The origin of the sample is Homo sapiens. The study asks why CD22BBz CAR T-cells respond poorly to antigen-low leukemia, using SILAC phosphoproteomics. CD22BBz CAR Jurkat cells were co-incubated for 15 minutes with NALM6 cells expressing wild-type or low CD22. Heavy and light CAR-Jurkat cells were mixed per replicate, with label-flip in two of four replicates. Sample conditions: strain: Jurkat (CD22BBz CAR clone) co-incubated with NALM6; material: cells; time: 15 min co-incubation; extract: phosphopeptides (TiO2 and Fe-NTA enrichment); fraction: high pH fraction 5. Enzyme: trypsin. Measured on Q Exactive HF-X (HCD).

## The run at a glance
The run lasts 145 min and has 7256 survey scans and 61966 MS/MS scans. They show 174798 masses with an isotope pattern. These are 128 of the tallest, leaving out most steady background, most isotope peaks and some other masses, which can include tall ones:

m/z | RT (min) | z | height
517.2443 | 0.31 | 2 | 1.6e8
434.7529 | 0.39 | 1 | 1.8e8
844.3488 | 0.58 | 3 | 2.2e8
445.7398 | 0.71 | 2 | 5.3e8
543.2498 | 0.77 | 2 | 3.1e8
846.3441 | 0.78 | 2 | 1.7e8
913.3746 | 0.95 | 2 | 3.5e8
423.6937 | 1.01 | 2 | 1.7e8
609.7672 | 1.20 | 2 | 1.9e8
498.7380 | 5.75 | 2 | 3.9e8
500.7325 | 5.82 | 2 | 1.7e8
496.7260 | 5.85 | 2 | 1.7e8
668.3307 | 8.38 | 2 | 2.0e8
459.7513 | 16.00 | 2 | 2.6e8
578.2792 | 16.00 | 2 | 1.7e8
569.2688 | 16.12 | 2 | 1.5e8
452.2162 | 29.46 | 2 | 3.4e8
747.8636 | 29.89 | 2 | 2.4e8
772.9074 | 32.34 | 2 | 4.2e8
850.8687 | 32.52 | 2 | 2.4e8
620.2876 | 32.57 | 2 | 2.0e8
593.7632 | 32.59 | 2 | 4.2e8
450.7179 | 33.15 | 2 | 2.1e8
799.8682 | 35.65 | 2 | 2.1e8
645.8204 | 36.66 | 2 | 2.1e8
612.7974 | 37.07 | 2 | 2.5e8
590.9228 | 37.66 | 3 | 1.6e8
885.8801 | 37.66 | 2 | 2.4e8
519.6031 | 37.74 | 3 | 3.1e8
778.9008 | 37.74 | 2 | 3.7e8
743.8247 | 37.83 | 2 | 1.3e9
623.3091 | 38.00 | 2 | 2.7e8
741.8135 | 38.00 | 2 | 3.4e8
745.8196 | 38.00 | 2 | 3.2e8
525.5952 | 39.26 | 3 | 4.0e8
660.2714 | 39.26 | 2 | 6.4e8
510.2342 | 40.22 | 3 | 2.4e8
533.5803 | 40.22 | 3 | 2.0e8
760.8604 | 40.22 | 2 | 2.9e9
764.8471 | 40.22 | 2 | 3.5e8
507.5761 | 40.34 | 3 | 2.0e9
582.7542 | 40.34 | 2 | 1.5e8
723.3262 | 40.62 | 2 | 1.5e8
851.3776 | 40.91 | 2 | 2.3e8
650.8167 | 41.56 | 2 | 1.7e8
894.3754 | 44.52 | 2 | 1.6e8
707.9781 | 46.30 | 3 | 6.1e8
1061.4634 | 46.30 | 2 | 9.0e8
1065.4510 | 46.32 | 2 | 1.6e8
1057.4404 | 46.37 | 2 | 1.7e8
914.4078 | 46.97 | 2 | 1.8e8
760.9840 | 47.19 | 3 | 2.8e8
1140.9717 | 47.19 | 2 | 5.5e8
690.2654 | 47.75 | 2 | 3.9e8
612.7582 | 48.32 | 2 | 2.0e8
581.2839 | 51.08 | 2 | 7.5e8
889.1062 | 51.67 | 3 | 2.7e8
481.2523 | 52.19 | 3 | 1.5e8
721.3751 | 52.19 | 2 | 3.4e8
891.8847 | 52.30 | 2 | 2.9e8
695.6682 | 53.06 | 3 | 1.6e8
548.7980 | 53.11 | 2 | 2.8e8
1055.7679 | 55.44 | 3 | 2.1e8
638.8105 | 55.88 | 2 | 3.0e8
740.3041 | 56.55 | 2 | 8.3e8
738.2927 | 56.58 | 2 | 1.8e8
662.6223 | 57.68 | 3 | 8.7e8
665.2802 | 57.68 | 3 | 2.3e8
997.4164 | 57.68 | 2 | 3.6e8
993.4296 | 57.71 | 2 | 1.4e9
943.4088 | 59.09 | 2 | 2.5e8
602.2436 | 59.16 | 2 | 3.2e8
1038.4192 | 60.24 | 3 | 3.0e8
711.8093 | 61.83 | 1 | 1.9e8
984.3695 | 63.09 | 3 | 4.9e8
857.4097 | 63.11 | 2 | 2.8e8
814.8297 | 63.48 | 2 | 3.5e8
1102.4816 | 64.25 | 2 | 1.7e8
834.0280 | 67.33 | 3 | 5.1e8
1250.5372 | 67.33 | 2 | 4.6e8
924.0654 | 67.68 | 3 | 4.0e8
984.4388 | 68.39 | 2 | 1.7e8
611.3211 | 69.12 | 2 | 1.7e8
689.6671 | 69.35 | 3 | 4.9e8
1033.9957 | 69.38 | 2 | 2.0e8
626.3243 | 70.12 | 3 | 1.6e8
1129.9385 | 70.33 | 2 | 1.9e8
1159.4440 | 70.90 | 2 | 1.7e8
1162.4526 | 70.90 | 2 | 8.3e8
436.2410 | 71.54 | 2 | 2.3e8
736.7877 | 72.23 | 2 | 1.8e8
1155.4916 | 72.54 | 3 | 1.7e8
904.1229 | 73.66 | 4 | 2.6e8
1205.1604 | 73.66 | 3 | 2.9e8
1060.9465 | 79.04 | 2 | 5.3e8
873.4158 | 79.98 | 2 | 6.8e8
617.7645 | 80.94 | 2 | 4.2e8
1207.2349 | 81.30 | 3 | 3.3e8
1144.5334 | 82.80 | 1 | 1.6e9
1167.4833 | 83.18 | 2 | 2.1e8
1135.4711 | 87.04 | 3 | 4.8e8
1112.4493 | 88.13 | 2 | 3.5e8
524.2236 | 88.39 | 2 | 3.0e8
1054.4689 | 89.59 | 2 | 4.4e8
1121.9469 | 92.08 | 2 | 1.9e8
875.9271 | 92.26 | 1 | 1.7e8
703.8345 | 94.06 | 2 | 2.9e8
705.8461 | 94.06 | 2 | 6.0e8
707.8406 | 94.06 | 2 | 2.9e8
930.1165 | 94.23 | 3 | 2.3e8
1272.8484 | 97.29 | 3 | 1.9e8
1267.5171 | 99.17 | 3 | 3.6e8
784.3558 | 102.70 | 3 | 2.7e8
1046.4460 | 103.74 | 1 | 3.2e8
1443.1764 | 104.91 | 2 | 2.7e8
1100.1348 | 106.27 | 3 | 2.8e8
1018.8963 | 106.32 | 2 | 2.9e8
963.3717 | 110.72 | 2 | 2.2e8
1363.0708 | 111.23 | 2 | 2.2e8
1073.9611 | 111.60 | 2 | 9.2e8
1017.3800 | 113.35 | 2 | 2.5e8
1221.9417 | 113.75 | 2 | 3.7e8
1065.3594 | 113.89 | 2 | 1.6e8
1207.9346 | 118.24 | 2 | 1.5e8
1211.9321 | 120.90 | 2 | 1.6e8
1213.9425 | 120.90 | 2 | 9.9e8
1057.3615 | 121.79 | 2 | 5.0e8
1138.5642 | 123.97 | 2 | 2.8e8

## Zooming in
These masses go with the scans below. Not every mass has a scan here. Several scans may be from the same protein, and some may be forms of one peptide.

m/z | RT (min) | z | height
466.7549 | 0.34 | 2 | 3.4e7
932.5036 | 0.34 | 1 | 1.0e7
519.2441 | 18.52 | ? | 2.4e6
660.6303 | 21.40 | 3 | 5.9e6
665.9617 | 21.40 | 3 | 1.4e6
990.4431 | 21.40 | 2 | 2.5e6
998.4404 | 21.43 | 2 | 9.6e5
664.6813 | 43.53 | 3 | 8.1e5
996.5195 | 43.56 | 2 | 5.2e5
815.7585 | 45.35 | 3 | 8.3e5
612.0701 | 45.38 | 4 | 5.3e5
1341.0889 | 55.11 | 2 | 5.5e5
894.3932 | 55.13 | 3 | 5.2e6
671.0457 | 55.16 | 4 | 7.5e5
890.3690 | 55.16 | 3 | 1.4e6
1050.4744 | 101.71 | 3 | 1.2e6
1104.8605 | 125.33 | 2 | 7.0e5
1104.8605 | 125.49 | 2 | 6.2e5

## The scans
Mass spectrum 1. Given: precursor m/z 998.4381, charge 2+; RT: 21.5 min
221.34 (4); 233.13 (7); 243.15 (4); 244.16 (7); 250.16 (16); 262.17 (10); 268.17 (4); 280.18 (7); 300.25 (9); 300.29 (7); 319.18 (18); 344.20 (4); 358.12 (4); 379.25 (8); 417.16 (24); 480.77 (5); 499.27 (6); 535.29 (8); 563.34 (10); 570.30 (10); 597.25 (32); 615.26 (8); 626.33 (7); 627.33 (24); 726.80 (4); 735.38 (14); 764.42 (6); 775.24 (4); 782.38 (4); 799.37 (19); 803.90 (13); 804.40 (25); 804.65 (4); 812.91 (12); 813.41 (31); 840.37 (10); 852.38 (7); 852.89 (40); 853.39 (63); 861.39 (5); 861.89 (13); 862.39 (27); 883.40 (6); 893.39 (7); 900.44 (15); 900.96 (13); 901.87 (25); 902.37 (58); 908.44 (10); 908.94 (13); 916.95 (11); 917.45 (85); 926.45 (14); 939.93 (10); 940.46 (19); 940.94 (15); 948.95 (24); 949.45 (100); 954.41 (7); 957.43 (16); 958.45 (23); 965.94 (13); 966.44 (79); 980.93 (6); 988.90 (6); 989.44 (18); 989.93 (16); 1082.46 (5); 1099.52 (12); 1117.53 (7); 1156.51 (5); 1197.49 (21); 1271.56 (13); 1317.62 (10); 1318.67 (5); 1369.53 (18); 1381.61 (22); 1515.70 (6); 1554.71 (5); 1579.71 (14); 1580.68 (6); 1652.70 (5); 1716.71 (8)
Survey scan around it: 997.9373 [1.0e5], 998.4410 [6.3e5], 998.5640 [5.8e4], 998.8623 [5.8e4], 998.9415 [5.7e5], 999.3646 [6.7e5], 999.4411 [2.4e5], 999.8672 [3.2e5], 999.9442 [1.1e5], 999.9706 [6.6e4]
Putative IDs:
- SR[Label:13C(6)]S[Phospho]PTPQNQDGDTM[Oxidation]VEK[Label:2H(4)] (99%)
Peak identities: 233.13 b2-NH3, 250.16 b2, 262.17 y2-H2O, 280.18 y2, 319.18 b3-H3PO4, 379.25 y3, 417.16 b3, 597.25 b5-H2O, 615.26 b5, 627.33 y5, 726.80 b13-H2O^2, 735.38 y7-CH4SO, 799.37 y7, 840.37 b7, 949.45 precursor-H3PO4^2, 954.41 b8, 966.44 precursor-CH4SO^2, 989.44 precursor-H2O^2, 989.93 precursor-NH3^2, 1082.46 b9, 1099.52 b10-H3PO4, 1156.51 y10, 1197.49 b10, 1271.56 b12-H3PO4, 1317.62 y12-CH4SO, 1369.53 b12, 1381.61 y12, 1579.71 y14, 1652.70 b15-CH4SO, 1716.71 b15

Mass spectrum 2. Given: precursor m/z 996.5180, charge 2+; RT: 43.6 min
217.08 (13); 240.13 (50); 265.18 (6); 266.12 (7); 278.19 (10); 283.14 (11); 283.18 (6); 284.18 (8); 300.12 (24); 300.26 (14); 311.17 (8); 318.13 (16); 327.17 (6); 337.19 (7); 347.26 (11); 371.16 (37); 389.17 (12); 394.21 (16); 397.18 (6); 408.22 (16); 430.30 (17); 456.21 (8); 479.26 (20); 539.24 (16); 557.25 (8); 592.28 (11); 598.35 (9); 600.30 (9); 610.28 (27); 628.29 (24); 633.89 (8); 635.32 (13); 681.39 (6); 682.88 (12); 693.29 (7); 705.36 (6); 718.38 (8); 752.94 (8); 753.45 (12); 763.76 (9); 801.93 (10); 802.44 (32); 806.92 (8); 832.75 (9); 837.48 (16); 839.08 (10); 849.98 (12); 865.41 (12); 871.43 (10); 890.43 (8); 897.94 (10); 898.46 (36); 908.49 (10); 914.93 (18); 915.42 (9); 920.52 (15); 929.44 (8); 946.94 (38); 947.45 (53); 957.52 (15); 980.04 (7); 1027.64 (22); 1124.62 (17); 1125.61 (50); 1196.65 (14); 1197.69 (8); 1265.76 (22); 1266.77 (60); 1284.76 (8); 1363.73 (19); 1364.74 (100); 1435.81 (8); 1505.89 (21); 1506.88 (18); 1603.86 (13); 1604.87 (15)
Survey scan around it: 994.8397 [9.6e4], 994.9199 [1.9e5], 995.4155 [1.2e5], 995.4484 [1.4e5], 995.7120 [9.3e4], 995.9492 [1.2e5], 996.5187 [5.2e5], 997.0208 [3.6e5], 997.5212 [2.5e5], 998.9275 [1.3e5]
Putative IDs:
- SETAPAAPAAPAPAEK[Label:2H(4)]T[Phospho]PVK[Label:2H(4)] (99%)
Peak identities: 217.08 b2, 240.13 int APA, 300.12 b3-H2O, 311.17 int APAA, 318.13 b3, 337.19 int PAAP, 347.26 y3, 371.16 b4-H2O, 389.17 b4, 408.22 int PAAPA, 430.30 y4-H3PO4, 479.26 int PAAPAA, 539.24 b6-H2O, 557.25 b6, 598.35 int PAPAEK[Label:2H(4)], 600.30 a7, 610.28 b7-H2O, 628.29 b7, 633.89 y13-H3PO4^2, 682.88 y13^2, 718.38 y14^2, 753.45 y16-H3PO4^2, 802.44 y16^2, 957.52 y8, 1027.64 y10-H3PO4, 1125.61 y10, 1196.65 y11, 1266.77 y13-H3PO4, 1364.74 y13, 1435.81 y14, 1505.89 y16-H3PO4, 1603.86 y16, 1604.87 y16+i

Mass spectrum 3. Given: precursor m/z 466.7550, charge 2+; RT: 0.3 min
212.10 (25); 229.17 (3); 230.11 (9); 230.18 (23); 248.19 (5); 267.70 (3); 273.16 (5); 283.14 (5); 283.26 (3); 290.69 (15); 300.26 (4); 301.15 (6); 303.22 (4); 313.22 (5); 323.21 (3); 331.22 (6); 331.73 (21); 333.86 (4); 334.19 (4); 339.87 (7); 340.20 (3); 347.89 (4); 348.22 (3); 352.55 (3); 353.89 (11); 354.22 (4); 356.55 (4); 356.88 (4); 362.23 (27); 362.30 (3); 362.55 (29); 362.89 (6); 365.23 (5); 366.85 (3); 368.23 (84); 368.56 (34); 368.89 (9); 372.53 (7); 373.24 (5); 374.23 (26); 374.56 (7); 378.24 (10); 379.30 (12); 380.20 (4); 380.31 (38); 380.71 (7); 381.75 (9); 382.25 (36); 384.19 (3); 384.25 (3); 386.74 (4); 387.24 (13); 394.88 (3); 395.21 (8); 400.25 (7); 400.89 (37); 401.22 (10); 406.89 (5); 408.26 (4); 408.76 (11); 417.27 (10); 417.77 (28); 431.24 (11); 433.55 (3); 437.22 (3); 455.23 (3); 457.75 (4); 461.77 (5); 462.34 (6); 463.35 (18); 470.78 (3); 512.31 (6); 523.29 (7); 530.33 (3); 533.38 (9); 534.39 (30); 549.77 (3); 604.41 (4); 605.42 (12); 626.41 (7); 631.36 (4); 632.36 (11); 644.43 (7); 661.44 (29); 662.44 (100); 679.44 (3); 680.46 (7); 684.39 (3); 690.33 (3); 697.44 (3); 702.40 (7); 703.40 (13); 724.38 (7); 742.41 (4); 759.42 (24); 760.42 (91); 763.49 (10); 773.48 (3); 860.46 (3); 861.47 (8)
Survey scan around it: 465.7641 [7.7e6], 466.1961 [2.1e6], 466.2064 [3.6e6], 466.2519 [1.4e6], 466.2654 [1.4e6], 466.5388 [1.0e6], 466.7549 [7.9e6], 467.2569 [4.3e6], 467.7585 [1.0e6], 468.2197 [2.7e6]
Putative IDs:
- ATGAAT[Phospho]PK[Label:2H(4)]K[Label:2H(4)] (99%)
Peak identities: 212.10 b3-H2O, 230.11 b3, 230.18 int PK[Label:2H(4)], 267.70 y5-H3PO4^2, 273.16 a4, 283.14 b4-H2O, 283.26 y2, 301.15 b4, 303.22 y6-H3PO4^2, 331.73 y7-H3PO4^2, 362.30 y3-H2O, 380.31 y3, 380.71 y7^2, 382.25 y8-H3PO4^2, 417.77 precursor-H3PO4^2, 431.24 y8^2, 455.23 b6-H3PO4, 457.75 precursor-H2O^2, 463.35 y4-H3PO4, 534.39 y5-H3PO4, 605.42 y6-H3PO4, 632.36 y5, 662.44 y7-H3PO4, 684.39 b8-H3PO4, 703.40 y6, 742.41 y7-H2O, 760.42 y7, 763.49 y8-H3PO4, 861.47 y8

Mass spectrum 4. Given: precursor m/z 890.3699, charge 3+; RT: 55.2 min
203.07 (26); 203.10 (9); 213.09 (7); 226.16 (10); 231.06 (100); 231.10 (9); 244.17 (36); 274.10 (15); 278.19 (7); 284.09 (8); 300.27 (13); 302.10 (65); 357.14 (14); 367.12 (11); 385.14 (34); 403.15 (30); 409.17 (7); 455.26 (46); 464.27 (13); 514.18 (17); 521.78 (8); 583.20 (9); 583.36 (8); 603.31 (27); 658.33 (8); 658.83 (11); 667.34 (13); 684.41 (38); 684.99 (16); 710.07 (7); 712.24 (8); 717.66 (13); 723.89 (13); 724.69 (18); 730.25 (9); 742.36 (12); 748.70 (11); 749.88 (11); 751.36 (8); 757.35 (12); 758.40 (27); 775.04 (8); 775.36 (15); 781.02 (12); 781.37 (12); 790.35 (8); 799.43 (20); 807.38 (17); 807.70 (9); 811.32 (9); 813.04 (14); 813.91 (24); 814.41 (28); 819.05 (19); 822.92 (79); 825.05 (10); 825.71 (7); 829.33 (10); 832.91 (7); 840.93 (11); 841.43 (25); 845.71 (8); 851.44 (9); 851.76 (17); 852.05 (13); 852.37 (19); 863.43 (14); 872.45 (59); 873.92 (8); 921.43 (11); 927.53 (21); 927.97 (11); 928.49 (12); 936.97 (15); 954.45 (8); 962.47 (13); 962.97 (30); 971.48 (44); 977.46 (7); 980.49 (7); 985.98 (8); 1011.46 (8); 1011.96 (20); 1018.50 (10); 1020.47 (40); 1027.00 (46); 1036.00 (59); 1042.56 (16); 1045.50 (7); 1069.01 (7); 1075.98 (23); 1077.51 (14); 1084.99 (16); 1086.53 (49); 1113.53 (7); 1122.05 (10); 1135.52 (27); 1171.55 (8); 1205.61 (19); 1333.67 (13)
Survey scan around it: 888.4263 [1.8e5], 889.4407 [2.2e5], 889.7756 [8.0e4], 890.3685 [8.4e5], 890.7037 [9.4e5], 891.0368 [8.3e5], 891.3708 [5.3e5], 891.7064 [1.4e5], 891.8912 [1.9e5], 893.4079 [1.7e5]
Putative IDs:
- DDATES[Phospho]EVES[Phospho]LQYDKDTKPNPK (98%)
Peak identities: 203.07 a2, 203.10 int TE-CO, 213.09 int TE-H2O, 226.16 y2-H2O, 231.06 b2, 231.10 int TE, 244.17 y2, 274.10 a3, 284.09 b3-H2O, 302.10 b3, 385.14 b4-H2O, 403.15 b4, 455.26 y4, 464.27 y8^2, 514.18 b5-H2O, 521.78 y9^2, 583.36 y5, 603.31 y10^2, 658.33 y11-H2O^2, 658.83 y11-NH3^2, 667.34 y11^2, 684.41 y6, 723.89 y12^2, 730.25 b7-H3PO4, 758.40 y13-H3PO4^2, 799.43 y7, 807.38 y13^2, 822.92 y14-H3PO4^2, 829.33 b8-H3PO4, 872.45 y15-H3PO4^2, 921.43 y15^2, 927.53 y8, 936.97 y16-H3PO4^2, 977.46 y16-NH3^2, 1020.47 y17-H3PO4^2, 1042.56 y9, 1084.99 y18-H3PO4^2, 1135.52 y19-H3PO4^2, 1205.61 y10, 1333.67 y11

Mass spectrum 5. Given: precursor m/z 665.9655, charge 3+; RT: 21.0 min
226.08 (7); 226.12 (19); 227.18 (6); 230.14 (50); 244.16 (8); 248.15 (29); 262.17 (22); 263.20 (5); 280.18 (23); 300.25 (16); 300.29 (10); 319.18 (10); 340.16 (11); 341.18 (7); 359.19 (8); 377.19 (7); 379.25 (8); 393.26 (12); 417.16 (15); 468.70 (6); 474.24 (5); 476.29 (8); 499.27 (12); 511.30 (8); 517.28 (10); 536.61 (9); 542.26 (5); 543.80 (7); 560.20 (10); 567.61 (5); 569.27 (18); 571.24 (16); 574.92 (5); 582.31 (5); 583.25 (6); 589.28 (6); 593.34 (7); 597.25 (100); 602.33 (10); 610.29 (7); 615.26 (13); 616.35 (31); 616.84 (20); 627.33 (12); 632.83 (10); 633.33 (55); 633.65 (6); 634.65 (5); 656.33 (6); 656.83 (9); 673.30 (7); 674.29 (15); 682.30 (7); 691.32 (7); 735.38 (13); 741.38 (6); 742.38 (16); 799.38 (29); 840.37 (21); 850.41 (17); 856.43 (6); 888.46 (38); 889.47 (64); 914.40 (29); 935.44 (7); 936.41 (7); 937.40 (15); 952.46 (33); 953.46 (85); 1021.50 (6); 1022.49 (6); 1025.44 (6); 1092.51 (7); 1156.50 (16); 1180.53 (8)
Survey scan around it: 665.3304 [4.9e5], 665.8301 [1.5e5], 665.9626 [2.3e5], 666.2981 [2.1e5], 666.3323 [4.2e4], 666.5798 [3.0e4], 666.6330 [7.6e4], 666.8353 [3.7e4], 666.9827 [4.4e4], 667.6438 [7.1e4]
Same neutral mass as scan 1, in a different charge state and at about the same time. Recurring here: that scan's b3, b5, b7, y2, y3, y5, y7 and y10.
Putative IDs:
- SR[Label:13C(6)]S[Phospho]PTPQNQDGDTM[Oxidation]VEK[Label:2H(4)] (85%)
- S[Phospho]R[Label:13C(6)]SPTPQNQDGDTM[Oxidation]VEK[Label:2H(4)] (10%)
Localization is not certain.
Peak identities, taking the likeliest candidate: 262.17 y2-H2O, 280.18 y2, 319.18 b3-H3PO4, 340.16 int PQN, 379.25 y3, 417.16 b3, 468.70 b8-H2O^2, 517.28 b5-H3PO4, 583.25 int PQNQD, 597.25 b5-H2O, 615.26 b5, 627.33 y5, 682.30 y12-H2O^2, 691.32 y12^2, 735.38 y7-CH4SO, 799.38 y7, 840.37 b7, 850.41 y8-CH4SO, 856.43 b8-H3PO4, 914.40 y8, 1025.44 y9-NH3, 1092.51 y10-CH4SO, 1156.50 y10

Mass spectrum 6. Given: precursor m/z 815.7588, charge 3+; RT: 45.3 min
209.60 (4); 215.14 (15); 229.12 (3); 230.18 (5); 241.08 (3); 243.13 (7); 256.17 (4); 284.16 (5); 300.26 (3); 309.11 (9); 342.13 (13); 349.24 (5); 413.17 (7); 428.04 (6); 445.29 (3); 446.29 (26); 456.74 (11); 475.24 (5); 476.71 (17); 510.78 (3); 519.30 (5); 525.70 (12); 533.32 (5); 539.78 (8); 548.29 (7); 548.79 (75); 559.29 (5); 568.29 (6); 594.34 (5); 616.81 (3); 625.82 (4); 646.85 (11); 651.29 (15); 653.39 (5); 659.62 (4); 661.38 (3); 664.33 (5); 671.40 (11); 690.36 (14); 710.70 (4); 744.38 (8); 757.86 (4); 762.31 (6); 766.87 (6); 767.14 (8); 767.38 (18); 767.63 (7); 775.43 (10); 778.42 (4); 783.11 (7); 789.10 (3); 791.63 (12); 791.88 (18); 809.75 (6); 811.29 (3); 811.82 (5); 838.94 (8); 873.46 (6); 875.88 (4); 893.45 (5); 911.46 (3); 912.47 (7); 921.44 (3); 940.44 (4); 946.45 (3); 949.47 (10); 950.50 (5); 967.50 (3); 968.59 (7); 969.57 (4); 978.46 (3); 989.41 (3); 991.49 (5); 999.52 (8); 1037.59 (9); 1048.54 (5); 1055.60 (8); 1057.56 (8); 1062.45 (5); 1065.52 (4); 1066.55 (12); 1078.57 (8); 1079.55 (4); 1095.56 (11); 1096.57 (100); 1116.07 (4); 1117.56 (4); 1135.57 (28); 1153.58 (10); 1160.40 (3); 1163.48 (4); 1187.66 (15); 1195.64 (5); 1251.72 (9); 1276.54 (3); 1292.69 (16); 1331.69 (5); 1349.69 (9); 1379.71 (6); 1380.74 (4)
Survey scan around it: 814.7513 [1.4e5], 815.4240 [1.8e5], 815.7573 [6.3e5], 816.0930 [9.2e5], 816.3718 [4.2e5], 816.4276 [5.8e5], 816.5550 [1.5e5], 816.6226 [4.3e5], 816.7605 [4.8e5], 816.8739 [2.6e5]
Putative IDs:
- TLTGPK[Label:2H(4)]S[Phospho]PTVSPVPSHNQSPPTK[Label:2H(4)] (98%)
Peak identities: 215.14 b2, 230.18 int PK[Label:2H(4)], 284.16 int VSP, 349.24 y3, 446.29 y4, 456.74 y8^2, 475.24 b9-H2O^2, 533.32 y5, 539.78 y10-H2O^2, 548.79 y10^2, 568.29 b11-H2O^2, 616.81 b12-H2O^2, 625.82 b12^2, 646.85 y12^2, 651.29 int PSHNQS, 661.38 y6, 671.40 b7-H3PO4, 690.36 y13^2, 710.70 y20^3, 744.38 y21^3, 775.43 y7, 783.11 precursor-H3PO4^3, 809.75 precursor-H2O^3, 873.46 y17-H3PO4^2, 949.47 b9-H2O, 991.49 b19-H2O^2, 999.52 y9, 1048.54 b10-H2O, 1055.60 b11-H3PO4, 1066.55 b10, 1078.57 y10-H2O, 1096.57 y10, 1116.07 y21^2, 1135.57 b11-H2O, 1153.58 b11, 1195.64 y11, 1251.72 b13-H3PO4, 1292.69 y12, 1331.69 b13-H2O, 1349.69 b13, 1379.71 y13

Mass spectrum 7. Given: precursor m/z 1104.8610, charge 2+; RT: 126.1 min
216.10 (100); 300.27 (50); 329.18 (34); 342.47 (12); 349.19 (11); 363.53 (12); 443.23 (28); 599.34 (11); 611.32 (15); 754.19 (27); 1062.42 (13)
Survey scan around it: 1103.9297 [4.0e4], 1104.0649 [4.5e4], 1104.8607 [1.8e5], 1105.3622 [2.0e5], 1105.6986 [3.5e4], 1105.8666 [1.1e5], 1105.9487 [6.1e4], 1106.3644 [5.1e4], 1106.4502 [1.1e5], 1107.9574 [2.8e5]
Putative IDs:
- SQLNPAFEDAWS[Phospho]S[Phospho]S[Phospho]DEEG (45%)
Peak identities: 216.10 b2, 329.18 b3, 443.23 b4, 611.32 b6

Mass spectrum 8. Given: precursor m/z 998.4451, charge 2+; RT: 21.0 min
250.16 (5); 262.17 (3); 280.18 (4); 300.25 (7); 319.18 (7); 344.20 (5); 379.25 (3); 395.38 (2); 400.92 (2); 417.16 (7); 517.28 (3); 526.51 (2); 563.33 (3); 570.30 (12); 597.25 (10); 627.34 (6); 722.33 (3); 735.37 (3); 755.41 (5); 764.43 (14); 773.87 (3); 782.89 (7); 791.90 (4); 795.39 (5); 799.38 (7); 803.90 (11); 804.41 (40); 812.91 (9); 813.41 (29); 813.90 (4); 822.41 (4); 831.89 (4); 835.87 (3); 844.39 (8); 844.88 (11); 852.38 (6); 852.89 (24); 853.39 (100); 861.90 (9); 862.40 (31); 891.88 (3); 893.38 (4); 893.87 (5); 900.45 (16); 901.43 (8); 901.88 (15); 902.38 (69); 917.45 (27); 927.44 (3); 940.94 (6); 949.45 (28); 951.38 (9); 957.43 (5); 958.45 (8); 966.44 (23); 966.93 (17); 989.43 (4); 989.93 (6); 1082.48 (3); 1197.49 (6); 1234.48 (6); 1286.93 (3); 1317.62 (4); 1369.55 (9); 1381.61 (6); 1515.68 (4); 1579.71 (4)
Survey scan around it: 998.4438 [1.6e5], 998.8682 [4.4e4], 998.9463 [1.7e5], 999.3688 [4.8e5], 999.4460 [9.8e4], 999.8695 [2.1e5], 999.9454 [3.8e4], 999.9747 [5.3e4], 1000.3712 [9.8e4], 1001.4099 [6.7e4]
The same neutral mass as scan 5, at another charge and at about the same time. Recurring here: that scan's b3, y2, y3, y5 and y7.
Putative IDs:
- SR[Label:13C(6)]S[Phospho]PTPQNQDGDTM[Oxidation]VEK[Label:2H(4)] (75%)
Peak identities: 250.16 b2, 262.17 y2-H2O, 280.18 y2, 319.18 b3-H3PO4, 379.25 y3, 417.16 b3, 517.28 b5-H3PO4, 563.33 y5-CH4SO, 597.25 b5-H2O, 627.34 y5, 799.38 y7, 949.45 precursor-H3PO4^2, 966.44 precursor-CH4SO^2, 989.43 precursor-H2O^2, 989.93 precursor-NH3^2, 1082.48 b9, 1197.49 b10, 1317.62 y12-CH4SO, 1369.55 b12, 1381.61 y12, 1579.71 y14

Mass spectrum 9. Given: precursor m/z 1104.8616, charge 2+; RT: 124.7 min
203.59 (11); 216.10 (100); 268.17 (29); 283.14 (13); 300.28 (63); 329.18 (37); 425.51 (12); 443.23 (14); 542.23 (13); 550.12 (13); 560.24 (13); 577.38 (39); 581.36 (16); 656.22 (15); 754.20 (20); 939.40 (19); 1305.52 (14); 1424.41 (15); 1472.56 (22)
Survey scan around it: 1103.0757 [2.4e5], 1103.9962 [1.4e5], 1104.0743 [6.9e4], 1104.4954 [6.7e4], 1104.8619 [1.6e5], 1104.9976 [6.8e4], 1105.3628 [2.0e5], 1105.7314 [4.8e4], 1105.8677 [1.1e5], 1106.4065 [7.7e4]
Putative IDs:
- SQLNPAFEDAWS[Phospho]S[Phospho]S[Phospho]DEEG (35%)
Peak identities: 216.10 b2, 283.14 int NPA, 329.18 b3, 443.23 b4, 560.24 int PAFED

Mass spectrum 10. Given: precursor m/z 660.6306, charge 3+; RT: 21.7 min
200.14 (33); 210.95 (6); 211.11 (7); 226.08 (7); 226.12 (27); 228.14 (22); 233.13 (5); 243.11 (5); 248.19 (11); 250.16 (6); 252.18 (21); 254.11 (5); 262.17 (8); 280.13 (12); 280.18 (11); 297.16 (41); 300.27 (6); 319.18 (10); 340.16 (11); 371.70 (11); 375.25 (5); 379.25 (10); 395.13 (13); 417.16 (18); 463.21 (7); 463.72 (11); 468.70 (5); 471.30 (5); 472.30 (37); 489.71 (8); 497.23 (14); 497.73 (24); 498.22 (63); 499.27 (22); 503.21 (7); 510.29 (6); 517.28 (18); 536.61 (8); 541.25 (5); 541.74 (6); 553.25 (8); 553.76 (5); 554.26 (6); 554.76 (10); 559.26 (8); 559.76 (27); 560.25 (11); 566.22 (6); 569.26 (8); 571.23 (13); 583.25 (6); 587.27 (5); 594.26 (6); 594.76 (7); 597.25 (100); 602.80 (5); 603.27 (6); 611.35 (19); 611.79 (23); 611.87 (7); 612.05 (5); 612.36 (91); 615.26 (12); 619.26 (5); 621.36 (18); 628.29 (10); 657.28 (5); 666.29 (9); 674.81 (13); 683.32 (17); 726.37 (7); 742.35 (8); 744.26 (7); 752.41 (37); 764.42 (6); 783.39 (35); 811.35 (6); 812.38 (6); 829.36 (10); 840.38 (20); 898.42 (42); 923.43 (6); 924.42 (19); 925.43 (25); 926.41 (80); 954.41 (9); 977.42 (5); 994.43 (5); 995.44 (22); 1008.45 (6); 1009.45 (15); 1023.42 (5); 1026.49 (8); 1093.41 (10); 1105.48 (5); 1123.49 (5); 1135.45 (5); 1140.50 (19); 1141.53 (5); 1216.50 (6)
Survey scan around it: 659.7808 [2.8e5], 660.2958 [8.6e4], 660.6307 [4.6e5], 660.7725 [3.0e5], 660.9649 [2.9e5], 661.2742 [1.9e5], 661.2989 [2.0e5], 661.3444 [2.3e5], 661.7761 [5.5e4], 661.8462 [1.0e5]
Relative to scan 1, the neutral mass is about 15.99 Da lighter. The peaks in common include that scan's b2, b3, b5, b7, b8, y2 and y3. Shifted by that mass: scan 1's y7 to 783.39.
Putative IDs:
- SR[Label:13C(6)]S[Phospho]PTPQNQDGDTMVEK[Label:2H(4)] (98%)
Peak identities: 233.13 b2-NH3, 250.16 b2, 262.17 y2-H2O, 280.18 y2, 319.18 b3-H3PO4, 340.16 int PQN, 371.70 b7-H3PO4^2, 379.25 y3, 417.16 b3, 468.70 b8-H2O^2, 510.29 y4, 517.28 b5-H3PO4, 541.74 b9^2, 583.25 int PQNQD, 597.25 b5-H2O, 615.26 b5, 674.81 y12-NH3^2, 683.32 y12^2, 726.37 y6, 783.39 y7, 812.38 a7, 840.38 b7, 898.42 y8, 954.41 b8, 1009.45 y9-NH3, 1026.49 y9, 1123.49 y10-NH3

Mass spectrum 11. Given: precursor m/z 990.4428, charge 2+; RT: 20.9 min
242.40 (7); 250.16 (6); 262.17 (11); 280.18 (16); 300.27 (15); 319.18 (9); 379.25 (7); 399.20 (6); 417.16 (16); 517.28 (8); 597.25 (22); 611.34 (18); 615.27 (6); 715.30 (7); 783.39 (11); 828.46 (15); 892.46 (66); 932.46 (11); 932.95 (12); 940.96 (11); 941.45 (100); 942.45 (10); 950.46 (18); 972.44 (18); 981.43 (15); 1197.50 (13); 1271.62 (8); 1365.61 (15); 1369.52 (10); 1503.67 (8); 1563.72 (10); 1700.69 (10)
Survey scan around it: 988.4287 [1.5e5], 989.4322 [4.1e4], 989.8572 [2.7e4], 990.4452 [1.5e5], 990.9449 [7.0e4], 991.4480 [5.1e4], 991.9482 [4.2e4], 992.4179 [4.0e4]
The same neutral mass as scan 10, in a different charge state. The peaks in common include scan 10's b2, b3, b5, y2, y3 and y7.
Putative IDs:
- SR[Label:13C(6)]S[Phospho]PTPQNQDGDTMVEK[Label:2H(4)] (90%)
Peak identities: 250.16 b2, 262.17 y2-H2O, 280.18 y2, 319.18 b3-H3PO4, 379.25 y3, 417.16 b3, 517.28 b5-H3PO4, 597.25 b5-H2O, 611.34 y5, 615.27 b5, 783.39 y7, 941.45 precursor-H3PO4^2, 981.43 precursor-H2O^2, 1197.50 b10, 1365.61 y12, 1503.67 b14-H3PO4, 1563.72 y14, 1700.69 b15

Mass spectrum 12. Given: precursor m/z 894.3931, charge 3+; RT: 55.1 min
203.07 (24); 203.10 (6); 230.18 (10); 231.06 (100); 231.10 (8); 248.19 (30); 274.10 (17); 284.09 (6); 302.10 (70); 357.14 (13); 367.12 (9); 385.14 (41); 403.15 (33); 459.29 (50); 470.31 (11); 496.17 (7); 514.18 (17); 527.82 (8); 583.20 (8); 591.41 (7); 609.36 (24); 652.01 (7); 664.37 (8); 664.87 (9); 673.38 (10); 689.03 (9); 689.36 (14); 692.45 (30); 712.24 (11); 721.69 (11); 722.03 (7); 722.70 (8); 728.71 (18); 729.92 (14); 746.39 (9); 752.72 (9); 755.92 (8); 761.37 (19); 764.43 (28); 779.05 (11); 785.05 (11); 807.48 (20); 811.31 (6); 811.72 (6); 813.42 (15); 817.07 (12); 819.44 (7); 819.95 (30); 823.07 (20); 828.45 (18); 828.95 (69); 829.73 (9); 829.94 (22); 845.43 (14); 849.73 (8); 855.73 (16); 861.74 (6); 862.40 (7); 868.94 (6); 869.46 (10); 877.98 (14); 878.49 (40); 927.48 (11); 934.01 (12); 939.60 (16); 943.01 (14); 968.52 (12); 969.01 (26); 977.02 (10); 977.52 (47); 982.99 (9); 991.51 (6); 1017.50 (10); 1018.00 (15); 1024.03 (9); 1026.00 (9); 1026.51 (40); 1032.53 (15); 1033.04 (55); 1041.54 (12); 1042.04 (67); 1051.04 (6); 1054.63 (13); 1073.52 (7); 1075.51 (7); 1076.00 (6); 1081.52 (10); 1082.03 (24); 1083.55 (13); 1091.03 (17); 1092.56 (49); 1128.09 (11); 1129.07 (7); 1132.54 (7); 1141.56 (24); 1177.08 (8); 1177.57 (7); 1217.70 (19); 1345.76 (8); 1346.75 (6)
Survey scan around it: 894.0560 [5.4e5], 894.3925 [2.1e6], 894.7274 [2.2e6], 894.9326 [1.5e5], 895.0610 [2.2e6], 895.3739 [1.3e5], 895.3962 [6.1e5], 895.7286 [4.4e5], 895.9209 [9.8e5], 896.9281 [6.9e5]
Against scan 4, this peptide measures about 12.07 Da heavier. Recurring here: scan 4's b2, b3 and b4. Moved by the same mass, divided by the ion's charge: that scan's y8 to 939.60, y8^2 to 470.31, y9 to 1054.63, y9^2 to 527.82, y10 to 1217.70.
Putative IDs:
- DDATES[Phospho]EVES[Phospho]LQYDK[Label:2H(4)]DTK[Label:2H(4)]PNPK[Label:2H(4)] (99%)
Peak identities: 203.07 a2, 203.10 int TE-CO, 230.18 y2-H2O, 231.06 b2, 231.10 int TE, 248.19 y2, 274.10 a3, 284.09 b3-H2O, 302.10 b3, 385.14 b4-H2O, 403.15 b4, 459.29 y4, 470.31 y8^2, 514.18 b5-H2O, 527.82 y9^2, 591.41 y5, 609.36 y10^2, 664.37 y11-H2O^2, 664.87 y11-NH3^2, 673.38 y11^2, 692.45 y6, 729.92 y12^2, 764.43 y13-H3PO4^2, 807.48 y7, 813.42 y13^2, 828.95 y14-H3PO4^2, 861.74 precursor-H3PO4^3, 868.94 y14-H2O^2, 878.49 y15-H3PO4^2, 927.48 y15^2, 939.60 y8, 943.01 y16-H3PO4^2, 982.99 y16-H2O^2, 1026.51 y17-H3PO4^2, 1054.63 y9, 1075.51 y17^2, 1091.03 y18-H3PO4^2, 1141.56 y19-H3PO4^2, 1177.08 y20-H3PO4^2, 1217.70 y10, 1345.76 y11

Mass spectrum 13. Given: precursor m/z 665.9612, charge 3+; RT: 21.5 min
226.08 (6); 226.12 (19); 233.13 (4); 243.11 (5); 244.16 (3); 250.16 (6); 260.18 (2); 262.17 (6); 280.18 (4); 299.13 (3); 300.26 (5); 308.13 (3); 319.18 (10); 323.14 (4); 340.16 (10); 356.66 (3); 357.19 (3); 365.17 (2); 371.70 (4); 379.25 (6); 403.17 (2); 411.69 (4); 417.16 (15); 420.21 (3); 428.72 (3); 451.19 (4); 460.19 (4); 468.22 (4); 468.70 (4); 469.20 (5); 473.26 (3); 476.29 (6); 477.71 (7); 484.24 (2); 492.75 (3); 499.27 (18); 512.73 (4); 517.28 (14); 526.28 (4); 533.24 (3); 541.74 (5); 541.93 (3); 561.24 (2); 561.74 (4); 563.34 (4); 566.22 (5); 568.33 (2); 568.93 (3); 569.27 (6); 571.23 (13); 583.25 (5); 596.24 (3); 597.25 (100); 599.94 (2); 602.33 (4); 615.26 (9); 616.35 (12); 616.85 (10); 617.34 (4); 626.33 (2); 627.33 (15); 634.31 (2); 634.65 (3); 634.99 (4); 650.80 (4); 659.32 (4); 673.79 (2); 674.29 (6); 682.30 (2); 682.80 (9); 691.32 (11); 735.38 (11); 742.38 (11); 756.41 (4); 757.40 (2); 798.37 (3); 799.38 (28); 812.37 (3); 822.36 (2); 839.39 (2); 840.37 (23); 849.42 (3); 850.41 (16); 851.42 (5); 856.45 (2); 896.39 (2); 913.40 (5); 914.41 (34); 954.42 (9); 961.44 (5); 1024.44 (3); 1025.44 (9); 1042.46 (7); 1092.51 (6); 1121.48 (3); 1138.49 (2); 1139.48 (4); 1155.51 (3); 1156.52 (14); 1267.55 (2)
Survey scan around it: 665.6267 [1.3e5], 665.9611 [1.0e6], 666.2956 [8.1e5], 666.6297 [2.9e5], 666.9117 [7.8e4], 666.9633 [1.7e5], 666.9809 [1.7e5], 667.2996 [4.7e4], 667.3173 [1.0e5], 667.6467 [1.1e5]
The same neutral mass as scan 1, at another charge and at about the same time. Recurring here: that scan's b5, b7, b8, y2, y3, y5, y7 and y10.
Putative IDs:
- SR[Label:13C(6)]S[Phospho]PTPQNQDGDTM[Oxidation]VEK[Label:2H(4)] (98%)
Peak identities: 226.12 int PQ, 233.13 b2-NH3, 243.11 int QN, 250.16 b2, 262.17 y2-H2O, 280.18 y2, 299.13 b5-H2O^2, 308.13 b5^2, 319.18 b3-H3PO4, 340.16 int PQN, 356.66 b6^2, 371.70 b7-H3PO4^2, 379.25 y3, 411.69 b7-H2O^2, 417.16 b3, 428.72 b8-H3PO4^2, 468.22 int PQNQ, 468.70 b8-H2O^2, 469.20 b8-NH3^2, 477.71 b8^2, 492.75 b9-H3PO4^2, 512.73 y9-H2O^2, 517.28 b5-H3PO4, 526.28 y4, 541.74 b9^2, 563.34 y5-CH4SO, 583.25 int PQNQD, 597.25 b5-H2O, 615.26 b5, 627.33 y5, 659.32 y12-CH4SO^2, 682.80 y12-NH3^2, 691.32 y12^2, 735.38 y7-CH4SO, 742.38 b7-H3PO4, 799.38 y7, 822.36 b7-H2O, 840.37 b7, 850.41 y8-CH4SO, 856.45 b8-H3PO4, 896.39 y8-H2O, 914.41 y8, 954.42 b8, 1025.44 y9-NH3, 1042.46 y9, 1092.51 y10-CH4SO, 1138.49 y10-H2O, 1139.48 y10-NH3, 1156.52 y10, 1267.55 y11-NH3

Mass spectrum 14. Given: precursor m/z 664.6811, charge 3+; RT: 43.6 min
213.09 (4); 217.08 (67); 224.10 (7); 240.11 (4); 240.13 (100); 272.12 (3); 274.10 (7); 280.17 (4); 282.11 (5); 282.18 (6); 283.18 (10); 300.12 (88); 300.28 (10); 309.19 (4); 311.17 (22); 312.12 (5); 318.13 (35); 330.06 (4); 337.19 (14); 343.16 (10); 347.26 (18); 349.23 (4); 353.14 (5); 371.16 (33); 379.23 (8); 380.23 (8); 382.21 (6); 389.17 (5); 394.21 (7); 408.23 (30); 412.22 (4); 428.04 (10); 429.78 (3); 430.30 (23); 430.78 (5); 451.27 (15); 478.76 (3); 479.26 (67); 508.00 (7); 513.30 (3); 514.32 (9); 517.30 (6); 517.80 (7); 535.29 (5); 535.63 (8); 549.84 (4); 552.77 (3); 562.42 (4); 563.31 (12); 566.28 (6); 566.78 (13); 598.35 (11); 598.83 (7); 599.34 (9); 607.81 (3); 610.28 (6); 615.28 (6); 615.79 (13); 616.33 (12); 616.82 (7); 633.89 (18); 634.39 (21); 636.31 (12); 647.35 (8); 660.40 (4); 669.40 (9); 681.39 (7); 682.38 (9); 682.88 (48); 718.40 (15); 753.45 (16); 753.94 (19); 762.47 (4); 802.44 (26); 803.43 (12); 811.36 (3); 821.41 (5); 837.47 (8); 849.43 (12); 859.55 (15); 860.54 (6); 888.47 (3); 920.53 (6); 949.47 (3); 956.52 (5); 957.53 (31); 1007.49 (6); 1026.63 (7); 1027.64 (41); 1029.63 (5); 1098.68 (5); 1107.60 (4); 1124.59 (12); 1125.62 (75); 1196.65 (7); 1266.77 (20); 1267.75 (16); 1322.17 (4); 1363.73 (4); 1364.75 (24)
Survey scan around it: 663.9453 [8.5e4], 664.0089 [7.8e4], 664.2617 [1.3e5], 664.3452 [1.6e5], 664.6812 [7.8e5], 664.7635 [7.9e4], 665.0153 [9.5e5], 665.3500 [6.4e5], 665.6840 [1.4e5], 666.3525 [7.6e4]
Same neutral mass as scan 2, in a different charge state and at about the same time. Recurring here: that scan's y3, y8, y10, y11, y13, y13^2, y14^2 and y16^2.
Putative IDs:
- SETAPAAPAAPAPAEK[Label:2H(4)]T[Phospho]PVK[Label:2H(4)] (99%)
Peak identities: 217.08 b2, 240.13 int APA, 300.12 b3-H2O, 311.17 int APAA, 318.13 b3, 337.19 int PAAP, 347.26 y3, 371.16 b4-H2O, 389.17 b4, 408.23 int PAAPA, 430.30 y4-H3PO4, 479.26 y8^2, 514.32 y10-H3PO4^2, 549.84 y11-H3PO4^2, 562.42 y5-H3PO4, 563.31 y10^2, 598.35 int PAPAEK[Label:2H(4)], 598.83 y11^2, 610.28 b7-H2O, 633.89 y13-H3PO4^2, 634.39 y13-H3PO4^2+i, 660.40 y5, 669.40 y14-H3PO4^2, 682.88 y13^2, 718.40 y14^2, 753.45 y16-H3PO4^2, 802.44 y16^2, 859.55 y8-H3PO4, 957.53 y8, 1027.64 y10-H3PO4, 1098.68 y11-H3PO4, 1107.60 y10-H2O, 1125.62 y10, 1196.65 y11, 1266.77 y13-H3PO4, 1364.75 y13

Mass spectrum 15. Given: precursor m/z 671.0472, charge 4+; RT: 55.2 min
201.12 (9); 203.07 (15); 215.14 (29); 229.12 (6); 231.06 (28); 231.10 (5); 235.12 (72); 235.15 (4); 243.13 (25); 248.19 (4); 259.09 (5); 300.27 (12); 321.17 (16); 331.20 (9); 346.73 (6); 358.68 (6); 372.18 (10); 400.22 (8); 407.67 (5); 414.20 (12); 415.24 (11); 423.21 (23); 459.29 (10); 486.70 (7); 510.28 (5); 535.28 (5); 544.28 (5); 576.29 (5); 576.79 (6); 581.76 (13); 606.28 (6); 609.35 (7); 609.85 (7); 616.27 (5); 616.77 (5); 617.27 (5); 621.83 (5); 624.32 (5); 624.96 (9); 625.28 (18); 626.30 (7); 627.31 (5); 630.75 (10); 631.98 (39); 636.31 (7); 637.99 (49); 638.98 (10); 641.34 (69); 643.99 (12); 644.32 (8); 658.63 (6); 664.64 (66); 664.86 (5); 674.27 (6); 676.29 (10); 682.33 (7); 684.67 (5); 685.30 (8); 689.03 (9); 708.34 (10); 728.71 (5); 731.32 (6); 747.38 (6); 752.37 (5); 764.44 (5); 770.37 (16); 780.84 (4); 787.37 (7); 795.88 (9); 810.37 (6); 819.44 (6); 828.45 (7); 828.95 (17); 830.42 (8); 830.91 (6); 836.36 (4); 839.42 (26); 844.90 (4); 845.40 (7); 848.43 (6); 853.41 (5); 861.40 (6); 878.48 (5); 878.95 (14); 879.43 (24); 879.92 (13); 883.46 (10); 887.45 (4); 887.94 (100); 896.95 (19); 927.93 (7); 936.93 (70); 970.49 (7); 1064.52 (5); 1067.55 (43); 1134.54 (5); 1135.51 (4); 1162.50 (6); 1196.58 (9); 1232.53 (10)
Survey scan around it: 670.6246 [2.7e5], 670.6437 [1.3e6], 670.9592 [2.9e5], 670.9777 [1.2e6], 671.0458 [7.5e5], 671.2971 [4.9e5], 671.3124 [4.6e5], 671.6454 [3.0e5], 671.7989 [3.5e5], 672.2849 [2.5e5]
Putative IDs: unidentified

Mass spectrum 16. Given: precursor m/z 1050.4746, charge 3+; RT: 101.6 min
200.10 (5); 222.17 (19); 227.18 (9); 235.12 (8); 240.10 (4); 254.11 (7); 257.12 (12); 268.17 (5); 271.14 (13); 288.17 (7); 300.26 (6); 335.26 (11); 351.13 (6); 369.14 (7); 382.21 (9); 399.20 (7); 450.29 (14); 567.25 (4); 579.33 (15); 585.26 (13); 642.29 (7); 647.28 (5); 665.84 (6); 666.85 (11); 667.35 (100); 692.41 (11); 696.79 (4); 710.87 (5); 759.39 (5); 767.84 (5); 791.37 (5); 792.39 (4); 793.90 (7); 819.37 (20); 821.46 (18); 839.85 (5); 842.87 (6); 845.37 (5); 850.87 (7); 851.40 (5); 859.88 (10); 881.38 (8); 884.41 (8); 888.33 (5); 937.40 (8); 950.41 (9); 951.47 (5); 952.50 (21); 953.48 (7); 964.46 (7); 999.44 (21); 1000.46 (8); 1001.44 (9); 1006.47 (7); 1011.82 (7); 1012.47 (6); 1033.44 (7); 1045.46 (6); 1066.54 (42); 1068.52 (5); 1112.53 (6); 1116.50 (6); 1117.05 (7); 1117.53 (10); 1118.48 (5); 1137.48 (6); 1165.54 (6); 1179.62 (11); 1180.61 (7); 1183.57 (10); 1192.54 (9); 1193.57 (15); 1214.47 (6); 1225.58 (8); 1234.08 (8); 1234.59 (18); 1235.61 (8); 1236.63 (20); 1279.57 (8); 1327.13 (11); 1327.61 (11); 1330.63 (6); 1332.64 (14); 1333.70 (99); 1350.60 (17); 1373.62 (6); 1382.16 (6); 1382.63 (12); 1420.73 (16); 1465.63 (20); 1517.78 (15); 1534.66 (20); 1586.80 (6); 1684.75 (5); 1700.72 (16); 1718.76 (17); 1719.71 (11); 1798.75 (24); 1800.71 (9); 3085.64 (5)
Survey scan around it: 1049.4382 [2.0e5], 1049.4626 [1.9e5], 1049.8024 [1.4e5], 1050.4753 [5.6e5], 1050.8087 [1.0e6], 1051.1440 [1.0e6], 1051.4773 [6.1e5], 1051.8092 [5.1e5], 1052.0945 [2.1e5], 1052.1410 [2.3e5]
Putative IDs:
- AAQQGEPHPEFSADS[Phospho]PSPGLNMELEDIAK[Label:2H(4)] (99%)
Peak identities: 200.10 int AQ, 222.17 y2, 235.12 int PH, 254.11 b3-NH3, 257.12 int QQ, 268.17 int PGL, 271.14 b3, 335.26 y3, 382.21 int PGLN, 399.20 b4, 450.29 y4, 567.25 b6-H2O, 579.33 y5, 585.26 b6, 642.29 int PGLNME, 667.35 y12^2, 692.41 y6, 710.87 y13^2, 759.39 y14^2, 767.84 b15-H3PO4^2, 793.90 y15-H3PO4^2, 819.37 b8, 821.46 y7, 859.88 b17-H3PO4^2, 952.50 y8, 1033.44 b20-H2O^2, 1045.46 b10, 1066.54 y9, 1068.52 y20-H3PO4^2, 1179.62 y10, 1192.54 b11, 1234.08 y23-H3PO4^2, 1234.59 y23-H3PO4^2+i, 1236.63 y11, 1279.57 b12, 1327.13 y25-H3PO4^2, 1333.70 y12, 1350.60 b13, 1420.73 y13, 1465.63 b14, 1517.78 y14, 1534.66 b15-H3PO4, 1586.80 y15-H3PO4

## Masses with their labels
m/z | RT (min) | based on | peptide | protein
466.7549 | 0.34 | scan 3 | ATGAAT[Phospho]PK[Label:2H(4)]K[Label:2H(4)] | H1-4
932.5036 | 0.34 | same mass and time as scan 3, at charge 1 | ATGAAT[Phospho]PK[Label:2H(4)]K[Label:2H(4)] | H1-4
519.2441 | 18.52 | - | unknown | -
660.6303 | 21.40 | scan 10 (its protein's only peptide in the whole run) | SR[Label:13C(6)]S[Phospho]PTPQNQDGDTMVEK[Label:2H(4)] | GRAMD1B (rests on one peptide)
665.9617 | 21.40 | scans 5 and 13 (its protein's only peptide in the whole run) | SR[Label:13C(6)]S[Phospho]PTPQNQDGDTM[Oxidation]VEK[Label:2H(4)] | GRAMD1B (rests on one peptide)
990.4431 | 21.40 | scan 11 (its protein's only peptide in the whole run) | SR[Label:13C(6)]S[Phospho]PTPQNQDGDTMVEK[Label:2H(4)] | GRAMD1B (rests on one peptide)
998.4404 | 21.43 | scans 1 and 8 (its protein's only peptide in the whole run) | SR[Label:13C(6)]S[Phospho]PTPQNQDGDTM[Oxidation]VEK[Label:2H(4)] | GRAMD1B (rests on one peptide)
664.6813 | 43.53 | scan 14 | SETAPAAPAAPAPAEK[Label:2H(4)]T[Phospho]PVK[Label:2H(4)] | H1-4
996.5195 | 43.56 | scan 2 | SETAPAAPAAPAPAEK[Label:2H(4)]T[Phospho]PVK[Label:2H(4)] | H1-4
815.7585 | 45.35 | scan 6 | TLTGPK[Label:2H(4)]S[Phospho]PTVSPVPSHNQSPPTK[Label:2H(4)] | CEP120
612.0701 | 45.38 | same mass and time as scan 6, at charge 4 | TLTGPK[Label:2H(4)]S[Phospho]PTVSPVPSHNQSPPTK[Label:2H(4)] | CEP120
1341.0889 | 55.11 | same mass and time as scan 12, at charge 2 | DDATES[Phospho]EVES[Phospho]LQYDK[Label:2H(4)]DTK[Label:2H(4)]PNPK[Label:2H(4)] | CEP120
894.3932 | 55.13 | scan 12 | DDATES[Phospho]EVES[Phospho]LQYDK[Label:2H(4)]DTK[Label:2H(4)]PNPK[Label:2H(4)] | CEP120
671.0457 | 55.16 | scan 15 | unknown | -
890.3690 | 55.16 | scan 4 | DDATES[Phospho]EVES[Phospho]LQYDKDTKPNPK | CEP120
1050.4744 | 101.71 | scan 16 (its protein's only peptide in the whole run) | AAQQGEPHPEFSADS[Phospho]PSPGLNMELEDIAK[Label:2H(4)] | RTEL1 (rests on one peptide)
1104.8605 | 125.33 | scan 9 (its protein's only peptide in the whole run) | SQLNPAFEDAWS[Phospho]S[Phospho]S[Phospho]DEEG (only a guess) | ERCC8, if the peptide is right (rests on one peptide)
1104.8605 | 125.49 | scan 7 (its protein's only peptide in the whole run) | SQLNPAFEDAWS[Phospho]S[Phospho]S[Phospho]DEEG (only a guess) | ERCC8, if the peptide is right (rests on one peptide)

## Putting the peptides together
- Scans 2, 3 and 14: 2 peptides of Histone H1.4 (H1-4, P10412). These scans cover residues 2-21 and 141-149 of its 219 residues.
- Scans 4, 6 and 12: 2 peptides of Centrosomal protein of 120 kDa (CEP120, Q8N960). These scans cover residues 374-418 of its 986 residues.